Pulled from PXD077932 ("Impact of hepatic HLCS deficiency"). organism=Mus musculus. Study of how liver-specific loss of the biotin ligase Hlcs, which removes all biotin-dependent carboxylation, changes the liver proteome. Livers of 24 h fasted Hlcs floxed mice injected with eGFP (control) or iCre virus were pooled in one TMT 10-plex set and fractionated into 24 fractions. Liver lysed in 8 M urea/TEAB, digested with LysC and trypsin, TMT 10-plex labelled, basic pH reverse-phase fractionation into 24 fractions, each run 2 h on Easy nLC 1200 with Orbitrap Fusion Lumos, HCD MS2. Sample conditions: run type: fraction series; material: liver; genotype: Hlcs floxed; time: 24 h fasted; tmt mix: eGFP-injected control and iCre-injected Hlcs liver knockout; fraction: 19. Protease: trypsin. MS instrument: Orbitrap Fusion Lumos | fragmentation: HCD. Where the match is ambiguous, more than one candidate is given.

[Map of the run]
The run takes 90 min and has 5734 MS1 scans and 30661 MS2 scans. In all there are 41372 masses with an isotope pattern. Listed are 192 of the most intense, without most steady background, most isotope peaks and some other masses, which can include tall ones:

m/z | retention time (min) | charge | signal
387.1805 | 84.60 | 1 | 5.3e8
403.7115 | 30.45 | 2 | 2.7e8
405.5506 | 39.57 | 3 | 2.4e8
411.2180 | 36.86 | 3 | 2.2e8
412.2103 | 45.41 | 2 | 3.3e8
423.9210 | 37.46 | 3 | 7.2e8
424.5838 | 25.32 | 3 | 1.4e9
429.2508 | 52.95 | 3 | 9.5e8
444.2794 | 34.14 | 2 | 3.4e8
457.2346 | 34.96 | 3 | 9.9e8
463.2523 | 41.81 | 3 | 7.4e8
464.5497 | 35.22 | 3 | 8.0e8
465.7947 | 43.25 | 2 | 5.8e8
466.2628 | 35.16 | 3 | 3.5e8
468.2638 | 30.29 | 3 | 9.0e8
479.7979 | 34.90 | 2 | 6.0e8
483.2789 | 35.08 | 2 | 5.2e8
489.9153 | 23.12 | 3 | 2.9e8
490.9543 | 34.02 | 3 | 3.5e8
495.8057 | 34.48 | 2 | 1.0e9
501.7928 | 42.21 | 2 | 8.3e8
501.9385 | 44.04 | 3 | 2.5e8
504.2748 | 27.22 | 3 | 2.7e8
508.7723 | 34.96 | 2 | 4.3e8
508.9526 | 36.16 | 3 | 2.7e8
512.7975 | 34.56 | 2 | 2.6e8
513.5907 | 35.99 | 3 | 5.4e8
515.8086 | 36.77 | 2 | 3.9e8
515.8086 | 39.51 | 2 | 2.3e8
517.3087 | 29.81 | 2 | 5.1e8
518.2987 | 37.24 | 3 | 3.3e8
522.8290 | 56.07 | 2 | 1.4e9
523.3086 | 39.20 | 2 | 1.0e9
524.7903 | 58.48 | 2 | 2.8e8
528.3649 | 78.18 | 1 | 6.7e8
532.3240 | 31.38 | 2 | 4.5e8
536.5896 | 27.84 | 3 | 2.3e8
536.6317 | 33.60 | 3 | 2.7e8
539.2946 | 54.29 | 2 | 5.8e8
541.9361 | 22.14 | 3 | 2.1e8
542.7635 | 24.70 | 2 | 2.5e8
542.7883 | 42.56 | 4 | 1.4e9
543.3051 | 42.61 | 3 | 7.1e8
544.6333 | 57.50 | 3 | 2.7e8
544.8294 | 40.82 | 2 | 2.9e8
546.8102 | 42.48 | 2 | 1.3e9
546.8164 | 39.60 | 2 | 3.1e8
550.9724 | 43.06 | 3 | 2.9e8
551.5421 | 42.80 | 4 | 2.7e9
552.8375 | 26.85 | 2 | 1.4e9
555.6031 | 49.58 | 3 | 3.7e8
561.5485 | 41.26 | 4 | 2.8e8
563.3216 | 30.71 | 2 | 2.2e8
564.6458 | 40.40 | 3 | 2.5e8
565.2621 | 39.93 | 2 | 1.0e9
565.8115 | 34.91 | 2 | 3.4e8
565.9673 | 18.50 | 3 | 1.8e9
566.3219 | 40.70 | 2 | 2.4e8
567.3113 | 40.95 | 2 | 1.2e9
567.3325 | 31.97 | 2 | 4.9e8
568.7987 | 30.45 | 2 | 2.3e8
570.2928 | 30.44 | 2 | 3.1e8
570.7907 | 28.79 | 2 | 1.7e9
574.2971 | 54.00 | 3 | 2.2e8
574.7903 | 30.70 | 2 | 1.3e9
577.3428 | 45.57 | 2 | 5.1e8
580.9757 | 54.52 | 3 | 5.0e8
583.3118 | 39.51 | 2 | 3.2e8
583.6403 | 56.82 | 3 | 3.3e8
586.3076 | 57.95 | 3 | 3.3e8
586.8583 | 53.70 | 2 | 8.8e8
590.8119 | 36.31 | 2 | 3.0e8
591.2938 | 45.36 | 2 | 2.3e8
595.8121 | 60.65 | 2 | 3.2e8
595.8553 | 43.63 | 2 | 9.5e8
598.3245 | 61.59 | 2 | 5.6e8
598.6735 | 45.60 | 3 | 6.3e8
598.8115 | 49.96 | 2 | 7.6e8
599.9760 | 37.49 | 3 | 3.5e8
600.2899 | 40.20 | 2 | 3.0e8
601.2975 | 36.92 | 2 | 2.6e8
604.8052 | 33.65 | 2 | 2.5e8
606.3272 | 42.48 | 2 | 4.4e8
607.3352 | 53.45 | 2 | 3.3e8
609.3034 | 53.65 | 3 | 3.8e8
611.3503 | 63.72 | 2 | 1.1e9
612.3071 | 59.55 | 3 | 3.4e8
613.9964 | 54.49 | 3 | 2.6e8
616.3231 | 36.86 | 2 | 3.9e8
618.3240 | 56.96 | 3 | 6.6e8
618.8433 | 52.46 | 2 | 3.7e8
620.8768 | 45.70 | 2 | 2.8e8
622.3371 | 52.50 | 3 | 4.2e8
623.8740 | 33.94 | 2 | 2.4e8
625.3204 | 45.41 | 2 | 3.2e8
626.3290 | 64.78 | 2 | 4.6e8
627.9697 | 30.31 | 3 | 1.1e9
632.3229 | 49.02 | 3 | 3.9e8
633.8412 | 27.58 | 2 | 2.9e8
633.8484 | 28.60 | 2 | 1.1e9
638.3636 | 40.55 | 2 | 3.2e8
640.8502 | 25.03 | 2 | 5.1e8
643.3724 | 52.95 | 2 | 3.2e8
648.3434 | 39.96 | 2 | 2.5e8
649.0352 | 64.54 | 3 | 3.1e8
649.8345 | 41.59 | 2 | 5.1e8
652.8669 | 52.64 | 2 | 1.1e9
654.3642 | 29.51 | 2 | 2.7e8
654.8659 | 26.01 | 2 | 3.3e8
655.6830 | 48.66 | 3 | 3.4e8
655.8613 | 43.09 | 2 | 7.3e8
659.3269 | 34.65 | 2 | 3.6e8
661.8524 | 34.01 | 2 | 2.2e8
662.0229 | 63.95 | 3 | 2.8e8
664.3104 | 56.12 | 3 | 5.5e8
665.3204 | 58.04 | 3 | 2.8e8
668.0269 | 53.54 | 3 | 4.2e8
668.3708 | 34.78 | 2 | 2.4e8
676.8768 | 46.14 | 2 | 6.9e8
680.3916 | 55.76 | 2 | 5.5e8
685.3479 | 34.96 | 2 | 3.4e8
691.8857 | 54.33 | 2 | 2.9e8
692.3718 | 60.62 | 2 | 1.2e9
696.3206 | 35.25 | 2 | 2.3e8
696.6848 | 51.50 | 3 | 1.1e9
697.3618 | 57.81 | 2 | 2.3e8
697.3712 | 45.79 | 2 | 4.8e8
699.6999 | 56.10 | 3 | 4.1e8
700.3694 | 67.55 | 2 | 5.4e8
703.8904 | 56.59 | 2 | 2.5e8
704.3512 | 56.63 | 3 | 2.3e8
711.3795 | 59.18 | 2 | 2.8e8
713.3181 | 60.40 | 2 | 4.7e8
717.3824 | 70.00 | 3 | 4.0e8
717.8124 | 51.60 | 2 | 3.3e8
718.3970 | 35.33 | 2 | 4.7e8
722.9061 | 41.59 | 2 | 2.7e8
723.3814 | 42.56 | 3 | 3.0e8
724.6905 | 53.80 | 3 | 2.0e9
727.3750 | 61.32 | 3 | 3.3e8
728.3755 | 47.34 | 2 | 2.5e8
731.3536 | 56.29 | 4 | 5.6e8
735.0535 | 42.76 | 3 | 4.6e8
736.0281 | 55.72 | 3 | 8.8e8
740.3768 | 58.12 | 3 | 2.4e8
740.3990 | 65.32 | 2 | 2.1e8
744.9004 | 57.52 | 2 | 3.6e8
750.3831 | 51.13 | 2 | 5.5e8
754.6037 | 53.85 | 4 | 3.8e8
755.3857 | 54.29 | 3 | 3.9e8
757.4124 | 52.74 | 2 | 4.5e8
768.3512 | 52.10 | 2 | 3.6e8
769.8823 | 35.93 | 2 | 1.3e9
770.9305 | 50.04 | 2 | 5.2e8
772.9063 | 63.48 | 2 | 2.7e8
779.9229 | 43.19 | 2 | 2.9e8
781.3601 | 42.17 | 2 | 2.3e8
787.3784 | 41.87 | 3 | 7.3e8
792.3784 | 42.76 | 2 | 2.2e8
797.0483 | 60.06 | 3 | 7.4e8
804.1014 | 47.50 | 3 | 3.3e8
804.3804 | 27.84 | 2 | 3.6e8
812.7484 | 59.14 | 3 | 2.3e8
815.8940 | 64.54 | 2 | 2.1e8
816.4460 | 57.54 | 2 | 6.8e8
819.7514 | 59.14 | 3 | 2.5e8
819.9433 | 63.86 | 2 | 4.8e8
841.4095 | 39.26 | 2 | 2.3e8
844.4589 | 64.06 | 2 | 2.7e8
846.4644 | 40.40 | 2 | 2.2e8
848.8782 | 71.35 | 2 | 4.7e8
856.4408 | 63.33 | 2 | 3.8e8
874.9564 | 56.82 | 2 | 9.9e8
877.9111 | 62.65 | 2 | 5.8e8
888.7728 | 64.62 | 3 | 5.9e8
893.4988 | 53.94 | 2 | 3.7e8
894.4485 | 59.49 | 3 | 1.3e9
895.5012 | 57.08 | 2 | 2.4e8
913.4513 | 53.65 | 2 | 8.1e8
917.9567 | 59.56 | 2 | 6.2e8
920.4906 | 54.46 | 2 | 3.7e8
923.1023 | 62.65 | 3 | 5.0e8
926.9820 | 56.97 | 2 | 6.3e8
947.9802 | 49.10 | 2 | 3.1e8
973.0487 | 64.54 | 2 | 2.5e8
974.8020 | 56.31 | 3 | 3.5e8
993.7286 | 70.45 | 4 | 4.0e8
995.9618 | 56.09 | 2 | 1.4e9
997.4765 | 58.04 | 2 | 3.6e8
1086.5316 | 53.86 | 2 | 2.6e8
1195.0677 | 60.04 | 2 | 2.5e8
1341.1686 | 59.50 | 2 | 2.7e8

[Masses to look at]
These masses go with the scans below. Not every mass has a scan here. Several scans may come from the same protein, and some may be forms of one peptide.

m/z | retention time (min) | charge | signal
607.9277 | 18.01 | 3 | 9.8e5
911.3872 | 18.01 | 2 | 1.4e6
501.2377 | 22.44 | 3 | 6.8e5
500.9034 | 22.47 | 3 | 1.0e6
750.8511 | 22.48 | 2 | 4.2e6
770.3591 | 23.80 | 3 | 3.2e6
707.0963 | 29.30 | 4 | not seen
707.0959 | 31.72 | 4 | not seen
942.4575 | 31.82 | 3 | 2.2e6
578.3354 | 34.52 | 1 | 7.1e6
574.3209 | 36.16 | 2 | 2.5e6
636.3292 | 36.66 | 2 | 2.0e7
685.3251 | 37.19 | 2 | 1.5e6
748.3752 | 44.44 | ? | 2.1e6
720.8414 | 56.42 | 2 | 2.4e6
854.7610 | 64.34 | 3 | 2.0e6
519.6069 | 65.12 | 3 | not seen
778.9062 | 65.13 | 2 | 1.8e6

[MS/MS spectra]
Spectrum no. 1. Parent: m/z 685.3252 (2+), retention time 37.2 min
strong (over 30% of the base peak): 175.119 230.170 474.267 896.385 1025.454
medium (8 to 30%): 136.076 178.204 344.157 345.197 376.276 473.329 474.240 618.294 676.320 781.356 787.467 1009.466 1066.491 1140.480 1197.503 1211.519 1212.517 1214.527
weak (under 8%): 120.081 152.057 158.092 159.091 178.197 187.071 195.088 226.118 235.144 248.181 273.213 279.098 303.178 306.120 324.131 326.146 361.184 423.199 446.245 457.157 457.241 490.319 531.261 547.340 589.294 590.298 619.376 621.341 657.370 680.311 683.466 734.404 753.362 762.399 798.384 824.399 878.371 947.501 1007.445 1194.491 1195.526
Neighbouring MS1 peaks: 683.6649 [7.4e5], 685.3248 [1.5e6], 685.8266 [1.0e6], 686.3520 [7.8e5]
Putative peptide: (tmt)-DEGSYDLGER
Confidence: 0.99
Source protein: Syndecan-2 (Sdc2, P43407)
Peak assignments: immonium Y at 136.076, y_1-NH3 at 158.092, y_1 at 175.119, int EG at 187.071, cleaved tag at 230.170, int YD at 279.098, y_3-NH3 at 344.157, b_1 at 345.197, y_3 at 361.184, a_2 at 446.245, y_4-NH3 at 457.241, b_2 at 474.240, y_4 at 474.267, b_3 at 531.261, y_5 at 589.294, a_4 at 590.298, b_4 at 618.294, p-H2O++ at 676.320, a_5 at 753.362, b_5 at 781.356, b_6-H2O at 878.371, b_6 at 896.385, y_9-H2O at 1007.445, b_7 at 1009.466, y_9 at 1025.454, b_8 at 1066.491, b_9 at 1195.526

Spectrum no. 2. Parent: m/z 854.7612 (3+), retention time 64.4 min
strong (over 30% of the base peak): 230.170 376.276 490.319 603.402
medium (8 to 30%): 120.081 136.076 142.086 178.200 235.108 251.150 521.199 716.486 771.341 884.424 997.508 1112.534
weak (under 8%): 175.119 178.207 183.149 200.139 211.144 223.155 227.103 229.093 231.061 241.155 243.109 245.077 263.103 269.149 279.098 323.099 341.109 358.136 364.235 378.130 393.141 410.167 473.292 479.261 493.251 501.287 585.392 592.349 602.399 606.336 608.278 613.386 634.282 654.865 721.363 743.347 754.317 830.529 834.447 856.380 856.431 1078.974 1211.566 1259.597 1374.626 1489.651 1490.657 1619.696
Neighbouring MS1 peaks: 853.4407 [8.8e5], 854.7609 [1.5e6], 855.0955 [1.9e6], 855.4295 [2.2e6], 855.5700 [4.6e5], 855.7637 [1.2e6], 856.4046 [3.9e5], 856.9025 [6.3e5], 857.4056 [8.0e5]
Putative peptide: YDNQIHIIDFDDENNIINK(tmt)
Confidence: 0.99
Source protein: EARP and GARP complex-interacting protein 1 (Eipr1, Q8K0G5)
Peak assignments: immonium F at 120.081, immonium Y at 136.076, int IH-CO at 223.155, int NN at 229.093, cleaved tag at 230.170, int DD at 231.061, int DF-CO at 235.108, int NQ at 243.109, int DE at 245.077, int IH at 251.150, int DF at 263.103, b_2 at 279.098, int DNQ at 358.136, int IHI at 364.235, y_1 at 376.276, int DFD at 378.130, b_3 at 393.141, y_2-NH3 at 473.292, int HIID at 479.261, y_2 at 490.319, int NQIH at 493.251, b_4 at 521.199, y_3-H2O at 585.392, y_3 at 603.402, b_5 at 634.282, y_4 at 716.486, a_6 at 743.347, b_6-NH3 at 754.317, b_6 at 771.341, y_5 at 830.529, a_7 at 856.431, b_7 at 884.424, b_8 at 997.508, b_9 at 1112.534, b_10 at 1259.597, b_11 at 1374.626, b_12 at 1489.651, b_12 M+1 at 1490.657

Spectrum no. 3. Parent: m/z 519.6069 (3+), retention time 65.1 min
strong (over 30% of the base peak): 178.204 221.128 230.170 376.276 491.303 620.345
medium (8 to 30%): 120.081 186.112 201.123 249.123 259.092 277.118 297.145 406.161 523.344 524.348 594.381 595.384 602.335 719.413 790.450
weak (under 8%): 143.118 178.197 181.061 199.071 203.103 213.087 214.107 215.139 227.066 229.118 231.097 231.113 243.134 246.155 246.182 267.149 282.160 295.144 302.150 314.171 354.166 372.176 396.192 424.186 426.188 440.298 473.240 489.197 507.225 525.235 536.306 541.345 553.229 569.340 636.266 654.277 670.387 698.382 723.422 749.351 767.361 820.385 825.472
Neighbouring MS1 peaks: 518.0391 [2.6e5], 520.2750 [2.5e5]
Putative peptide: TFFEELAVEDK(tmt)
Confidence: 0.99
Source protein: ATP-binding cassette sub-family F member 1 (Abcf1, Q6P542)
Peak assignments: immonium F at 120.081, int VE-CO at 201.123, int EL-CO at 215.139, a_2 at 221.128, int VE at 229.118, cleaved tag at 230.170, int EE-CO at 231.097, b_2-H2O at 231.113, int EL at 243.134, y_2++ at 246.155, b_2 at 249.123, int EE at 259.092, int FF-CO at 267.149, int FE at 277.118, int FF at 295.144, int ELA at 314.171, int EEL-H2O at 354.166, int EEL at 372.176, y_1 at 376.276, b_3 at 396.192, int FEE at 406.161, int FFE at 424.186, y_2 at 491.303, b_4-H2O at 507.225, b_4 at 525.235, int FFEE at 553.229, y_3-H2O at 602.335, y_3 at 620.345, b_5-H2O at 636.266, b_5 at 654.277, y_4 at 719.413, b_6-H2O at 749.351, b_6 at 767.361, y_5 at 790.450, b_7-H2O at 820.385

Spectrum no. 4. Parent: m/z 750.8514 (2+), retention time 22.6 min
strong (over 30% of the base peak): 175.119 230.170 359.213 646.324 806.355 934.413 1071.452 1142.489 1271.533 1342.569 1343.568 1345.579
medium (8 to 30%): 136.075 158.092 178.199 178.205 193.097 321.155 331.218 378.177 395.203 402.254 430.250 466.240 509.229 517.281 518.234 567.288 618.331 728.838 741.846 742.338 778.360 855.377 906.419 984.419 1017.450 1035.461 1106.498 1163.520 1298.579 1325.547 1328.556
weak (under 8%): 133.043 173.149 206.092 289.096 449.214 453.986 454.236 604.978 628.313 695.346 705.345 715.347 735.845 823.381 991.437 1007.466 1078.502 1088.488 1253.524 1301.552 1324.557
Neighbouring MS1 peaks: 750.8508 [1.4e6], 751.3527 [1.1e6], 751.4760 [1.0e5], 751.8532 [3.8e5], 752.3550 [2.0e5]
Putative peptide: (tmt)-EASEC(cam)QTAGYR
Confidence: 0.99
Source protein: Complement component C7 (C7, D3YXF5)
Peak assignments: immonium C(cam) at 133.043, immonium Y at 136.075, y_1-NH3 at 158.092, y_1 at 175.119, cleaved tag at 230.170, int C(cam)Q at 289.096, y_2-NH3 at 321.155, a_1 at 331.218, b_1 at 359.213, y_3-NH3 at 378.177, y_3 at 395.203, a_2 at 402.254, b_2 at 430.250, y_4-NH3 at 449.214, y_4 at 466.240, b_3 at 517.281, y_5 at 567.288, a_4 at 618.331, b_4-H2O at 628.313, b_4 at 646.324, y_6 at 695.346, p-H2O++ at 741.846, p-NH3++ at 742.338, a_5 at 778.360, b_5 at 806.355, y_7 at 855.377, a_6 at 906.419, b_6 at 934.413, y_8 at 984.419, a_7 at 1007.466, b_7-H2O at 1017.450, b_7 at 1035.461, y_9 at 1071.452, a_8 at 1078.502, b_8-H2O at 1088.488, b_8 at 1106.498, y_10 at 1142.489, b_9 at 1163.520

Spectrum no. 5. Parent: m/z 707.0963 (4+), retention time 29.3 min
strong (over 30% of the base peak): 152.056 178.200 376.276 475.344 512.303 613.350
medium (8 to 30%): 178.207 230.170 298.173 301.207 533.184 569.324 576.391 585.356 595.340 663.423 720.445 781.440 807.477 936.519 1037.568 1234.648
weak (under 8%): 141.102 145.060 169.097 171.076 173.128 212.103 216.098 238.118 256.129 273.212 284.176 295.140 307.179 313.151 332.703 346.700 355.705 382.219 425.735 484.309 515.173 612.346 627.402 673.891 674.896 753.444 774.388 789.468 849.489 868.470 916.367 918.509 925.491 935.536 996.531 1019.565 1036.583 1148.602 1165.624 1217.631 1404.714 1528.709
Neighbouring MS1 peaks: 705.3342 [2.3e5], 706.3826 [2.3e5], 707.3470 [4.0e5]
Putative peptide: (tmt)-APNTPASGAN(deam)GDGSM(ox)SQTQSGSTVK(tmt)
Confidence: 0.55
Alternatives: (tmt)-APNTPASGANGDGSM(ox)SQTQ(deam)SGSTVK(tmt) - 0.35; (tmt)-APNTPASGANGDGSM(ox)SQ(deam)TQSGSTVK(tmt) - 0.10
Too few site-determining ions to place the modification firmly.
Source protein: Protease 1 (P15636, Achromobacter lyticus), a common contaminant
Peak assignments for the first candidate: int PA-CO at 141.102, int SG at 145.060, int PA at 169.097, int PN at 212.103, int NT at 216.098, cleaved tag at 230.170, int PAS-H2O at 238.118, int PAS at 256.129, a_1 at 273.212, int PNT-H2O at 295.140, b_1 at 301.207, int PNT at 313.151, y_1 at 376.276, y_2 at 475.344, a_3 at 484.309, b_3 at 512.303, y_3 at 576.391, a_4 at 585.356, b_4-H2O at 595.340, b_4 at 613.350, y_4 at 663.423, y_5 at 720.445, a_6 at 753.444, b_6 at 781.440, y_6-H2O at 789.468, y_6 at 807.477, b_7 at 868.470, y_7-NH3 at 918.509, b_8 at 925.491, y_7 at 935.536, b_9 at 996.531, y_8-NH3 at 1019.565, y_8 at 1036.583, y_10-NH3 at 1234.648

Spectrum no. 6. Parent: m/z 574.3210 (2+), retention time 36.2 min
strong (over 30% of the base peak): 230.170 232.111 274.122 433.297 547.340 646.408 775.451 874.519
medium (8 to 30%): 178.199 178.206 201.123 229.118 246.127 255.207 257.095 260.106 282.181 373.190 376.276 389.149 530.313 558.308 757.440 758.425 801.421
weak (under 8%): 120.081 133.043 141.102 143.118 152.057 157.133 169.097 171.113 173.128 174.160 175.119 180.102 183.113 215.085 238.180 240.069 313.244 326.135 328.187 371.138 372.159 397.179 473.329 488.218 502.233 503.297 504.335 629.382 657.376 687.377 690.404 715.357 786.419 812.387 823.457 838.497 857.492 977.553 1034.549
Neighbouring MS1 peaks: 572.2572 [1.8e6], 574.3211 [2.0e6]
Putative peptide: IC(cam)VEVNGK(tmt)
Confidence: 0.99
Source protein: Complement component C7 (C7, D3YXF5)
Peak assignments: immonium C(cam) at 133.043, int VE-CO at 201.123, int VE at 229.118, cleaved tag at 230.170, int C(cam)V-CO at 232.111, a_2 at 246.127, int C(cam)V at 260.106, b_2 at 274.122, int VEV at 328.187, int C(cam)VE-H2O at 371.138, b_3 at 373.190, y_1 at 376.276, int C(cam)VE at 389.149, y_2 at 433.297, int C(cam)VEV at 488.218, b_4 at 502.233, y_3-NH3 at 530.313, y_3 at 547.340, y_4-NH3 at 629.382, y_4 at 646.408, y_5-H2O at 757.440, y_5-NH3 at 758.425, y_5 at 775.451, y_6-NH3 at 857.492, y_6 at 874.519, y_7 at 1034.549

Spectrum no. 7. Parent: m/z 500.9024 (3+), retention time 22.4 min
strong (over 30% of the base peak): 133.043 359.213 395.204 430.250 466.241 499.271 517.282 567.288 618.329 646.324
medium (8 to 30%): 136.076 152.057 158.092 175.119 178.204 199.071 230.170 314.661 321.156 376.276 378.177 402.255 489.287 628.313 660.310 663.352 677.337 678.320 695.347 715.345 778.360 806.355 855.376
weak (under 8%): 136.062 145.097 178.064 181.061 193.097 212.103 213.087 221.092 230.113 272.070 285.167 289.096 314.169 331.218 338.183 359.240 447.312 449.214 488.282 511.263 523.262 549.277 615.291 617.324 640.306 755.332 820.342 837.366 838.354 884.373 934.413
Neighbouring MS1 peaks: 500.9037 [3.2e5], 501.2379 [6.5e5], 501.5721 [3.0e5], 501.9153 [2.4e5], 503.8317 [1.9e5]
Same neutral mass as scan 4, at another charge and at about the same time. Recurring here: that scan's b_5, b_6, y_1, y_3, y_4, y_5, y_6 and y_7.
Putative peptide: (tmt)-EASEC(cam)QTAGYR
Confidence: 0.99
Source protein: Complement component C7 (C7, D3YXF5)
Peak assignments: immonium C(cam) at 133.043, immonium Y at 136.076, y_1-NH3 at 158.092, y_1 at 175.119, int GY-CO at 193.097, int QT-H2O at 212.103, int GY at 221.092, int QT at 230.113, cleaved tag at 230.170, int C(cam)Q at 289.096, y_2-NH3 at 321.156, a_1 at 331.218, y_2 at 338.183, b_1 at 359.213, y_3-NH3 at 378.177, y_3 at 395.204, a_2 at 402.255, b_2 at 430.250, y_4-NH3 at 449.214, y_4 at 466.241, a_3 at 489.287, b_3-H2O at 499.271, b_3 at 517.282, y_5-H2O at 549.277, y_5 at 567.288, a_4 at 618.329, b_4-H2O at 628.313, b_4 at 646.324, y_6-H2O at 677.337, y_6-NH3 at 678.320, y_6 at 695.347, a_5 at 778.360, b_5 at 806.355, y_7-H2O at 837.366, y_7-NH3 at 838.354, y_7 at 855.376, b_6 at 934.413

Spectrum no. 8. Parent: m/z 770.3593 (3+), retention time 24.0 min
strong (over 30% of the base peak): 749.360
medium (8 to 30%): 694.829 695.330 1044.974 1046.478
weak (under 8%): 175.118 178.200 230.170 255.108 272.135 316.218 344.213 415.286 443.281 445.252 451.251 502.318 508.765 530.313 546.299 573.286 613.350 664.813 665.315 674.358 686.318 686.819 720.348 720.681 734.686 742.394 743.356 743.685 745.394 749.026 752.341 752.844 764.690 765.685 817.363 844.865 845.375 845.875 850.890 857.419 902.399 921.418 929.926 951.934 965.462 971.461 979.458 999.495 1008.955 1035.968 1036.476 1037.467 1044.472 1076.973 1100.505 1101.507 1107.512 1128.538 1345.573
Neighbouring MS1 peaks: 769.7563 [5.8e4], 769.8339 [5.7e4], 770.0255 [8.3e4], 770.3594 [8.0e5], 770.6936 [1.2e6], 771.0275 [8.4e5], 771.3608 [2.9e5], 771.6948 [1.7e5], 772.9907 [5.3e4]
Putative peptide: (tmt)-NVSM(ox)EDNEEDRAQTGVNR
Confidence: 0.99
Source protein: Tryptophan 2,3-dioxygenase (Tdo2, P48776)
Peak assignments: y_1 at 175.118, cleaved tag at 230.170, y_2-NH3 at 272.135, a_1 at 316.218, b_1 at 344.213, a_2 at 415.286, b_2 at 443.281, y_4 at 445.252, y_8++ at 451.251, a_3 at 502.318, y_9++ at 508.765, b_3 at 530.313, y_5 at 546.299, y_10++ at 573.286, b_4-CH4SO at 613.350, y_6 at 674.358, y_12-NH3++ at 686.318, y_12-NH3++ M+1 at 686.819, y_12++ at 694.829, b_5-CH4SO at 742.394, y_7 at 745.394, p-CH4SO+++ at 749.026, y_13++ at 752.341, p-NH3+++ at 764.690, b_6-CH4SO at 857.419, b_6 at 921.418, b_7-CH4SO at 971.461, y_9-NH3 at 999.495, b_8-CH4SO at 1100.505, b_8-CH4SO M+1 at 1101.507, y_10-NH3 at 1128.538

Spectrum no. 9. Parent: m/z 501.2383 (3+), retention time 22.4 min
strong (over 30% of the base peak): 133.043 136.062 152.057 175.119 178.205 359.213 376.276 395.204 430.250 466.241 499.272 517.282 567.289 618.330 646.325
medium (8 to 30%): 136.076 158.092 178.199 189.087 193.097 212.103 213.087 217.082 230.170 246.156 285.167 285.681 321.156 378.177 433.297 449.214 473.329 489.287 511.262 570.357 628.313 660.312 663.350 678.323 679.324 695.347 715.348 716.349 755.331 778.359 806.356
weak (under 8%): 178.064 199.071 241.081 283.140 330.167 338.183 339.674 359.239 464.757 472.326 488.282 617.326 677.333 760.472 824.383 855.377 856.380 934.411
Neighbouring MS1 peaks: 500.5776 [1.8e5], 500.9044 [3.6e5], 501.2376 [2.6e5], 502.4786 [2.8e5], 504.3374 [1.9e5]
Putative peptide: (tmt)-EASEC(cam)QTAGYR at M+1
Confidence: 0.99
Source protein: Complement component C7 (C7, D3YXF5)
Peak assignments: immonium C(cam) at 133.043, immonium Y at 136.076, y_1-NH3 at 158.092, y_1 at 175.119, int SE-CO at 189.087, int SE-H2O at 199.071, int SE at 217.082, cleaved tag at 230.170, y_2-NH3 at 321.156, y_2 at 338.183, b_1 at 359.213, y_3-NH3 at 378.177, y_3 at 395.204, b_2 at 430.250, y_4-NH3 at 449.214, y_4 at 466.241, a_3 at 489.287, b_3-H2O at 499.272, b_3 at 517.282, y_5 at 567.289, a_4 at 618.330, b_4-H2O at 628.313, b_4 at 646.325, y_6-H2O at 677.333, y_6-NH3 at 678.323, y_6-NH3 M+1 at 679.324, y_6 at 695.347, a_5 at 778.359, b_5 at 806.356, y_7 at 855.377, y_7 M+1 at 856.380, b_6 at 934.411

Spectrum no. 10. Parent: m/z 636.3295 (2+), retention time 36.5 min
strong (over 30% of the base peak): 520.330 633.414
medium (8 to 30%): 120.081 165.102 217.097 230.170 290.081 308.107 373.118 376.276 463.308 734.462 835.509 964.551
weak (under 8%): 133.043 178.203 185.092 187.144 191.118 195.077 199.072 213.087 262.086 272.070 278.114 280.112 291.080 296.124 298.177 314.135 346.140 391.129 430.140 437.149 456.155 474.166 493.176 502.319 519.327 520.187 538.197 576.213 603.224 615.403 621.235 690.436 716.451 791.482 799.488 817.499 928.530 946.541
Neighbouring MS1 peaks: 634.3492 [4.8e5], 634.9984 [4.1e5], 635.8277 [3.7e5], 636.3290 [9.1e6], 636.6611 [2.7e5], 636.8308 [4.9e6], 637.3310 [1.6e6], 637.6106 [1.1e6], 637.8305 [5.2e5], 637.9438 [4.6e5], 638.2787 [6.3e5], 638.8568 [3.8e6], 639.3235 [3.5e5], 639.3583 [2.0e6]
Putative peptide: FC(cam)ETTIGSK(tmt)
Confidence: 0.99
Source protein: Glycerol-3-phosphate dehydrogenase 1-like protein (Gpd1l, Q3ULJ0)
Peak assignments: immonium F at 120.081, immonium C(cam) at 133.043, cleaved tag at 230.170, int C(cam)E-CO at 262.086, int C(cam)E-H2O at 272.070, a_2 at 280.112, int C(cam)E at 290.081, b_2 at 308.107, int C(cam)ET-H2O at 373.118, y_1 at 376.276, int C(cam)ET at 391.129, b_3 at 437.149, y_2 at 463.308, y_3-H2O at 502.319, b_4-H2O at 520.187, y_3 at 520.330, b_4 at 538.197, y_4-H2O at 615.403, b_5-H2O at 621.235, y_4 at 633.414, y_5-H2O at 716.451, y_5 at 734.462, y_6-H2O at 817.499, y_6 at 835.509, y_7-H2O at 946.541, y_7 at 964.551

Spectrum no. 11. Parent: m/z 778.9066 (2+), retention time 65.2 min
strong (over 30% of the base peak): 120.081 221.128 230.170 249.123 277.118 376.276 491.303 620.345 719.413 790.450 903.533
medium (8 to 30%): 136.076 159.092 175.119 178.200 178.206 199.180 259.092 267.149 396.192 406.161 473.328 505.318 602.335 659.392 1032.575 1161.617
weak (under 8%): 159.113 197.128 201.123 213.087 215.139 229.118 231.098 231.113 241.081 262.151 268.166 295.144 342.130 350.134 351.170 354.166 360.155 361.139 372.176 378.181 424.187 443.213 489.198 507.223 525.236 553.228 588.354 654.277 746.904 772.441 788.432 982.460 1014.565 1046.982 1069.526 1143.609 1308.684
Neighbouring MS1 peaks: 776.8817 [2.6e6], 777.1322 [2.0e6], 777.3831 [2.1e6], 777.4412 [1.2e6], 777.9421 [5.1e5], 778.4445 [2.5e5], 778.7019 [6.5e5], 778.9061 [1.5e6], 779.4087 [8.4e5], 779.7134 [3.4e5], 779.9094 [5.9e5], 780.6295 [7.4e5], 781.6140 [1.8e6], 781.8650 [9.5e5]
The same neutral mass as scan 3, at another charge and at about the same time. The peaks in common include that scan's b_3, b_4, b_5, y_1, y_2, y_3, y_4 and y_5.
Putative peptide: TFFEELAVEDK(tmt)
Confidence: 0.99
Source protein: ATP-binding cassette sub-family F member 1 (Abcf1, Q6P542)
Peak assignments: immonium F at 120.081, int VE-CO at 201.123, a_2 at 221.128, int VE at 229.118, cleaved tag at 230.170, int EE-CO at 231.098, b_2-H2O at 231.113, int EE-H2O at 241.081, b_2 at 249.123, int EE at 259.092, int FF-CO at 267.149, int FE at 277.118, int FF at 295.144, int EEL-H2O at 354.166, int EEL at 372.176, y_1 at 376.276, b_3-H2O at 378.181, b_3 at 396.192, int FEE at 406.161, int FFE at 424.187, int EELA at 443.213, y_2 at 491.303, b_4-H2O at 507.223, b_4 at 525.236, int FFEE at 553.228, y_3-H2O at 602.335, y_3 at 620.345, b_5 at 654.277, y_4 at 719.413, y_5-H2O at 772.441, y_5 at 790.450, y_6 at 903.533, y_7-H2O at 1014.565, y_7 at 1032.575, y_8-H2O at 1143.609, y_8 at 1161.617, y_9 at 1308.684

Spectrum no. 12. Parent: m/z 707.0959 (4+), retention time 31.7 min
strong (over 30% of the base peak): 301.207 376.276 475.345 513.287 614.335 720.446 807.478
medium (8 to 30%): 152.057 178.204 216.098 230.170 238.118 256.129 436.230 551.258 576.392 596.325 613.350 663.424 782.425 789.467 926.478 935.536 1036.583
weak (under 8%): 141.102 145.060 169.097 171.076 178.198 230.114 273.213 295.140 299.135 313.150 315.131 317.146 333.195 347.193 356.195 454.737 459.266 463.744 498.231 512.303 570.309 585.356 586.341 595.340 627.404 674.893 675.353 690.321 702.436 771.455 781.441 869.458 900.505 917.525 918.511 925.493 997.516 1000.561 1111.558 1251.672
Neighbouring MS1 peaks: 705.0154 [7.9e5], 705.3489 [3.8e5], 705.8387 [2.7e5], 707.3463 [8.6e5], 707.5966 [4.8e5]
Putative peptide: (tmt)-APN(deam)TPASGANGDGSM(ox)SQTQSGSTVK(tmt)
Confidence: 0.95
Source protein: Protease 1 (P15636, Achromobacter lyticus), a common contaminant
Peak assignments: int PA-CO at 141.102, int SG at 145.060, int PA at 169.097, int SQ at 216.098, int QT at 230.114, cleaved tag at 230.170, int PAS-H2O at 238.118, int PAS at 256.129, a_1 at 273.213, int SQT-H2O at 299.135, b_1 at 301.207, int PASG at 313.150, int SQT at 317.146, y_1 at 376.276, y_7-H2O++ at 459.266, y_2 at 475.345, int PASGAN at 498.231, b_3 at 513.287, y_3 at 576.392, a_4 at 586.341, b_4-H2O at 596.325, b_4 at 614.335, y_4 at 663.424, y_5-H2O at 702.436, y_5 at 720.446, b_6 at 782.425, y_6-H2O at 789.467, y_6 at 807.478, b_7 at 869.458, y_7-H2O at 917.525, y_7-NH3 at 918.511, b_8 at 926.478, y_7 at 935.536, b_9 at 997.516, y_8 at 1036.583, b_10 at 1111.558, y_10 at 1251.672

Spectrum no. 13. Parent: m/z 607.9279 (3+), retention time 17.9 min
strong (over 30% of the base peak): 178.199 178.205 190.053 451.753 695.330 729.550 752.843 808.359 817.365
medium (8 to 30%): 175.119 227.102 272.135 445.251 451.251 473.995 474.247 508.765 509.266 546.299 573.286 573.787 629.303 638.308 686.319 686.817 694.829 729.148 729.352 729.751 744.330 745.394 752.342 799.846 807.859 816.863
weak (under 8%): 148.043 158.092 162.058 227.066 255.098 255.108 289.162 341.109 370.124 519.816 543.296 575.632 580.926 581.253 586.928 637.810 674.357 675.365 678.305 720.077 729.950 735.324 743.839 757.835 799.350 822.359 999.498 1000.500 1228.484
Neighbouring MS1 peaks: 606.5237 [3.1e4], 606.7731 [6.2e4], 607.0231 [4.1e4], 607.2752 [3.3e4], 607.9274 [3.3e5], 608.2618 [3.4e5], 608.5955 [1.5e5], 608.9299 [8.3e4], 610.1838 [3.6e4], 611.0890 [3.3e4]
Against scan 8, this peptide measures about 487.29 Da lighter. The peaks in common include that scan's y_5, y_6, y_7, y_8++, y_9++, y_10++, y_12++ and y_13++.
Putative peptide: (ac)-M(ox)EDNEEDRAQTGVNR
Confidence: 0.99
Source protein: Tryptophan 2,3-dioxygenase (Tdo2, P48776)
Peak assignments: y_1-NH3 at 158.092, a_1 at 162.058, y_1 at 175.119, b_1 at 190.053, b_2-CH4SO at 255.098, y_2-NH3 at 272.135, y_2 at 289.162, b_3-CH4SO at 370.124, y_4 at 445.251, y_8++ at 451.251, y_9++ at 508.765, y_9++ M+1 at 509.266, y_5 at 546.299, y_10++ at 573.286, y_11++ at 637.810, y_11++ M+1 at 638.308, y_6 at 674.357, y_12-NH3++ at 686.319, y_12++ at 694.829, y_7 at 745.394, y_13++ at 752.342, y_14-H2O++ at 807.859, y_14++ at 816.863, y_9-NH3 at 999.498, y_9-NH3 M+1 at 1000.500

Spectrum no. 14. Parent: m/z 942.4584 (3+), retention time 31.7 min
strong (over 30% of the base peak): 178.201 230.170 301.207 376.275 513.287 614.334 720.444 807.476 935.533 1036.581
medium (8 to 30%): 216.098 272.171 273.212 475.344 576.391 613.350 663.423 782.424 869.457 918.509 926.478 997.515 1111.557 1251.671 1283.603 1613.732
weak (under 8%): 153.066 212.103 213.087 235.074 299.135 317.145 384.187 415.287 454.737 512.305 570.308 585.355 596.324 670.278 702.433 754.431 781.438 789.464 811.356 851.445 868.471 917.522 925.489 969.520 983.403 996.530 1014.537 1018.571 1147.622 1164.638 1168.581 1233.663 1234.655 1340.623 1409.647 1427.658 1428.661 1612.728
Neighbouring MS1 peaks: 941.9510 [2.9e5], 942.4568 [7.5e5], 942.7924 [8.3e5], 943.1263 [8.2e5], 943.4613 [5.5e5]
The same neutral mass as scan 12, in a different charge state and at about the same time. The peaks in common include that scan's y_2, y_3, y_4, y_5, y_6, y_7, y_8 and y_10.
Putative peptide: (tmt)-APN(deam)TPASGANGDGSM(ox)SQTQSGSTVK(tmt)
Confidence: 0.95
Source protein: Protease 1 (P15636, Achromobacter lyticus), a common contaminant
Peak assignments: int PN(deam) at 213.087, int SQ at 216.098, cleaved tag at 230.170, int SM(ox) at 235.074, a_1 at 273.212, int SQT-H2O at 299.135, b_1 at 301.207, int SQT at 317.145, y_1 at 376.275, int PASGA at 384.187, y_2 at 475.344, b_3 at 513.287, y_3 at 576.391, b_4-H2O at 596.324, b_4 at 614.334, y_4 at 663.423, y_5-H2O at 702.433, y_5 at 720.444, a_6 at 754.431, b_6 at 782.424, y_6-H2O at 789.464, y_6 at 807.476, b_7-H2O at 851.445, b_7 at 869.457, y_7-H2O at 917.522, y_7-NH3 at 918.509, b_8 at 926.478, y_7 at 935.533, a_9 at 969.520, b_9 at 997.515, y_8-H2O at 1018.571, y_8 at 1036.581, b_10 at 1111.557, y_9-NH3 at 1147.622, y_9 at 1164.638, b_11 at 1168.581, y_10-H2O at 1233.663, y_10-NH3 at 1234.655, y_10 at 1251.671, b_12 at 1283.603, b_13 at 1340.623, b_14-H2O at 1409.647, b_14 at 1427.658, b_14 M+1 at 1428.661

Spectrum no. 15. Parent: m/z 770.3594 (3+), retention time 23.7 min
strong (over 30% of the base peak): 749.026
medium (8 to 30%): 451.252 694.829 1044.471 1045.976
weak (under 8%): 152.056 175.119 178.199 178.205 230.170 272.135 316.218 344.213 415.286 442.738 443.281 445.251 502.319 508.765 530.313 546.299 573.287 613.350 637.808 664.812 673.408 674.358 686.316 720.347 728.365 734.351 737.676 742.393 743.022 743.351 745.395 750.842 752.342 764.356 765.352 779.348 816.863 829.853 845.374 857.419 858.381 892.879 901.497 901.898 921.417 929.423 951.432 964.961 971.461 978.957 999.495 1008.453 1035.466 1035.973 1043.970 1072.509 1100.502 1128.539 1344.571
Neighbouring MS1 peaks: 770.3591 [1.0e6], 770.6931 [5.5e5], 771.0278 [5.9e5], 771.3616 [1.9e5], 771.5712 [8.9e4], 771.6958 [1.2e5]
The same precursor as scan 8 and at about the same time. The peaks in common include scan 8's y_5, y_6, y_7, y_8++, y_9++, y_10++, y_12++ and y_13++.
Putative peptide: (tmt)-NVSM(ox)EDNEEDRAQTGVNR
Confidence: 0.99
Source protein: Tryptophan 2,3-dioxygenase (Tdo2, P48776)
Peak assignments: y_1 at 175.119, cleaved tag at 230.170, y_2-NH3 at 272.135, a_1 at 316.218, b_1 at 344.213, a_2 at 415.286, y_8-NH3++ at 442.738, b_2 at 443.281, y_4 at 445.251, y_8++ at 451.252, a_3 at 502.319, y_9++ at 508.765, b_3 at 530.313, y_5 at 546.299, y_10++ at 573.287, b_4-CH4SO at 613.350, y_11++ at 637.808, y_6 at 674.358, y_12-NH3++ at 686.316, y_12++ at 694.829, y_7-NH3 at 728.365, b_5-CH4SO at 742.393, y_7 at 745.395, p-CH4SO+++ at 749.026, y_13++ at 752.342, p-H2O+++ at 764.356, y_14++ at 816.863, b_6-CH4SO at 857.419, y_8 at 901.497, b_6 at 921.417, b_7-CH4SO at 971.461, y_9-NH3 at 999.495, b_7 at 1035.466, b_8-CH4SO at 1100.502, y_10-NH3 at 1128.539, b_10-CH4SO at 1344.571

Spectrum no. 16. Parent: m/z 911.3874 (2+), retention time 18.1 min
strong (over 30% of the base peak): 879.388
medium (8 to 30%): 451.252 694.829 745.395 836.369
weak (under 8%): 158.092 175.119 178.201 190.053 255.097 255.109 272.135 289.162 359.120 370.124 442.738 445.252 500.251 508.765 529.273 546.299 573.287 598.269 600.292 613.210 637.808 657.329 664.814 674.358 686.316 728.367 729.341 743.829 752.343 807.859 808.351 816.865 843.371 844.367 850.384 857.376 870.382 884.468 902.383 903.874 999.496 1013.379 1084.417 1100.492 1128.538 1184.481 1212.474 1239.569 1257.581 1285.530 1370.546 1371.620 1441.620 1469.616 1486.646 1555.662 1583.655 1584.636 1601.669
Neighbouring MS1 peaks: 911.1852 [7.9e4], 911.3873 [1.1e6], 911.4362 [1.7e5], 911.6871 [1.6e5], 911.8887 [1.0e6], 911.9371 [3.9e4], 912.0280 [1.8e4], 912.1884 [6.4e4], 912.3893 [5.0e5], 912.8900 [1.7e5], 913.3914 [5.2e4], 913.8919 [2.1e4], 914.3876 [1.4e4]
The same neutral mass as scan 13, at another charge and at about the same time. Recurring here: scan 13's y_7, y_8++, y_9++, y_10++, y_11++, y_12++, y_13++ and y_14++.
Putative peptide: (ac)-M(ox)EDNEEDRAQTGVNR
Confidence: 0.99
Source protein: Tryptophan 2,3-dioxygenase (Tdo2, P48776)
Peak assignments: y_1-NH3 at 158.092, y_1 at 175.119, b_1 at 190.053, b_2-CH4SO at 255.097, y_2-NH3 at 272.135, y_2 at 289.162, int EDN at 359.120, b_3-CH4SO at 370.124, y_8-NH3++ at 442.738, y_4 at 445.252, y_8++ at 451.252, y_9-NH3++ at 500.251, y_9++ at 508.765, y_5-NH3 at 529.273, y_5 at 546.299, y_10++ at 573.287, b_5-CH4SO at 613.210, y_11++ at 637.808, y_6-NH3 at 657.329, y_6 at 674.358, y_12-NH3++ at 686.316, y_12++ at 694.829, y_7-NH3 at 728.367, y_13-NH3++ at 743.829, y_7 at 745.395, y_13++ at 752.343, y_14-H2O++ at 807.859, y_14-NH3++ at 808.351, y_14++ at 816.865, p-CH4SO++ at 879.388, y_8-NH3 at 884.468, p-H2O++ at 902.383, y_9-NH3 at 999.496, b_8-CH4SO at 1013.379, b_9-CH4SO at 1084.417, y_10-NH3 at 1128.538, b_10-CH4SO at 1212.474, y_11-NH3 at 1257.581, b_12-CH4SO at 1370.546, y_12-NH3 at 1371.620, b_13-CH4SO at 1469.616, y_13-NH3 at 1486.646, b_14-CH4SO at 1583.655

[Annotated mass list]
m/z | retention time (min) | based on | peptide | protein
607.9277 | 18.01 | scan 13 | (ac)-M(ox)EDNEEDRAQTGVNR | Tdo2
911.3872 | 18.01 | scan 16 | (ac)-M(ox)EDNEEDRAQTGVNR | Tdo2
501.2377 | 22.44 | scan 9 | (tmt)-EASEC(cam)QTAGYR at M+1 | C7
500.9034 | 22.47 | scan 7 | (tmt)-EASEC(cam)QTAGYR | C7
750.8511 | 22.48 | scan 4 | (tmt)-EASEC(cam)QTAGYR | C7
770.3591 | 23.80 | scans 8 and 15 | (tmt)-NVSM(ox)EDNEEDRAQTGVNR | Tdo2
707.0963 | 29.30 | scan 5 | (tmt)-APNTPASGAN(deam)GDGSM(ox)SQTQSGSTVK(tmt) (site uncertain) | Protease 1 (P15636) of Achromobacter lyticus, a contaminant
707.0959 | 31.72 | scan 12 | (tmt)-APN(deam)TPASGANGDGSM(ox)SQTQSGSTVK(tmt) | Protease 1 (P15636) of Achromobacter lyticus, a contaminant
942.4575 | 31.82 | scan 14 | (tmt)-APN(deam)TPASGANGDGSM(ox)SQTQSGSTVK(tmt) | Protease 1 (P15636) of Achromobacter lyticus, a contaminant
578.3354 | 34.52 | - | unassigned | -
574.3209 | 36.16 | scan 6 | IC(cam)VEVNGK(tmt) | C7
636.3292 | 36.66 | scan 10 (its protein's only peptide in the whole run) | FC(cam)ETTIGSK(tmt) | Gpd1l (rests on one peptide)
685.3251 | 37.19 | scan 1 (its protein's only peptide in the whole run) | (tmt)-DEGSYDLGER | Sdc2 (rests on one peptide)
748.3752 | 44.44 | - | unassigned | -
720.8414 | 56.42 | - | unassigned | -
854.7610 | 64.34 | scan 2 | YDNQIHIIDFDDENNIINK(tmt) | Eipr1
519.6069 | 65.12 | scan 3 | TFFEELAVEDK(tmt) | Abcf1
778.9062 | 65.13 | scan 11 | TFFEELAVEDK(tmt) | Abcf1

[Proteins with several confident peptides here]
- Scans 4, 6, 7 and 9: 2 peptides of Complement component C7 (C7, D3YXF5). These scans cover residues 794-812 of its 845 residues.
- Scans 8, 13, 15 and 16: 2 peptides of Tryptophan 2,3-dioxygenase (Tdo2, P48776). These scans cover residues 17-34 of its 406 residues.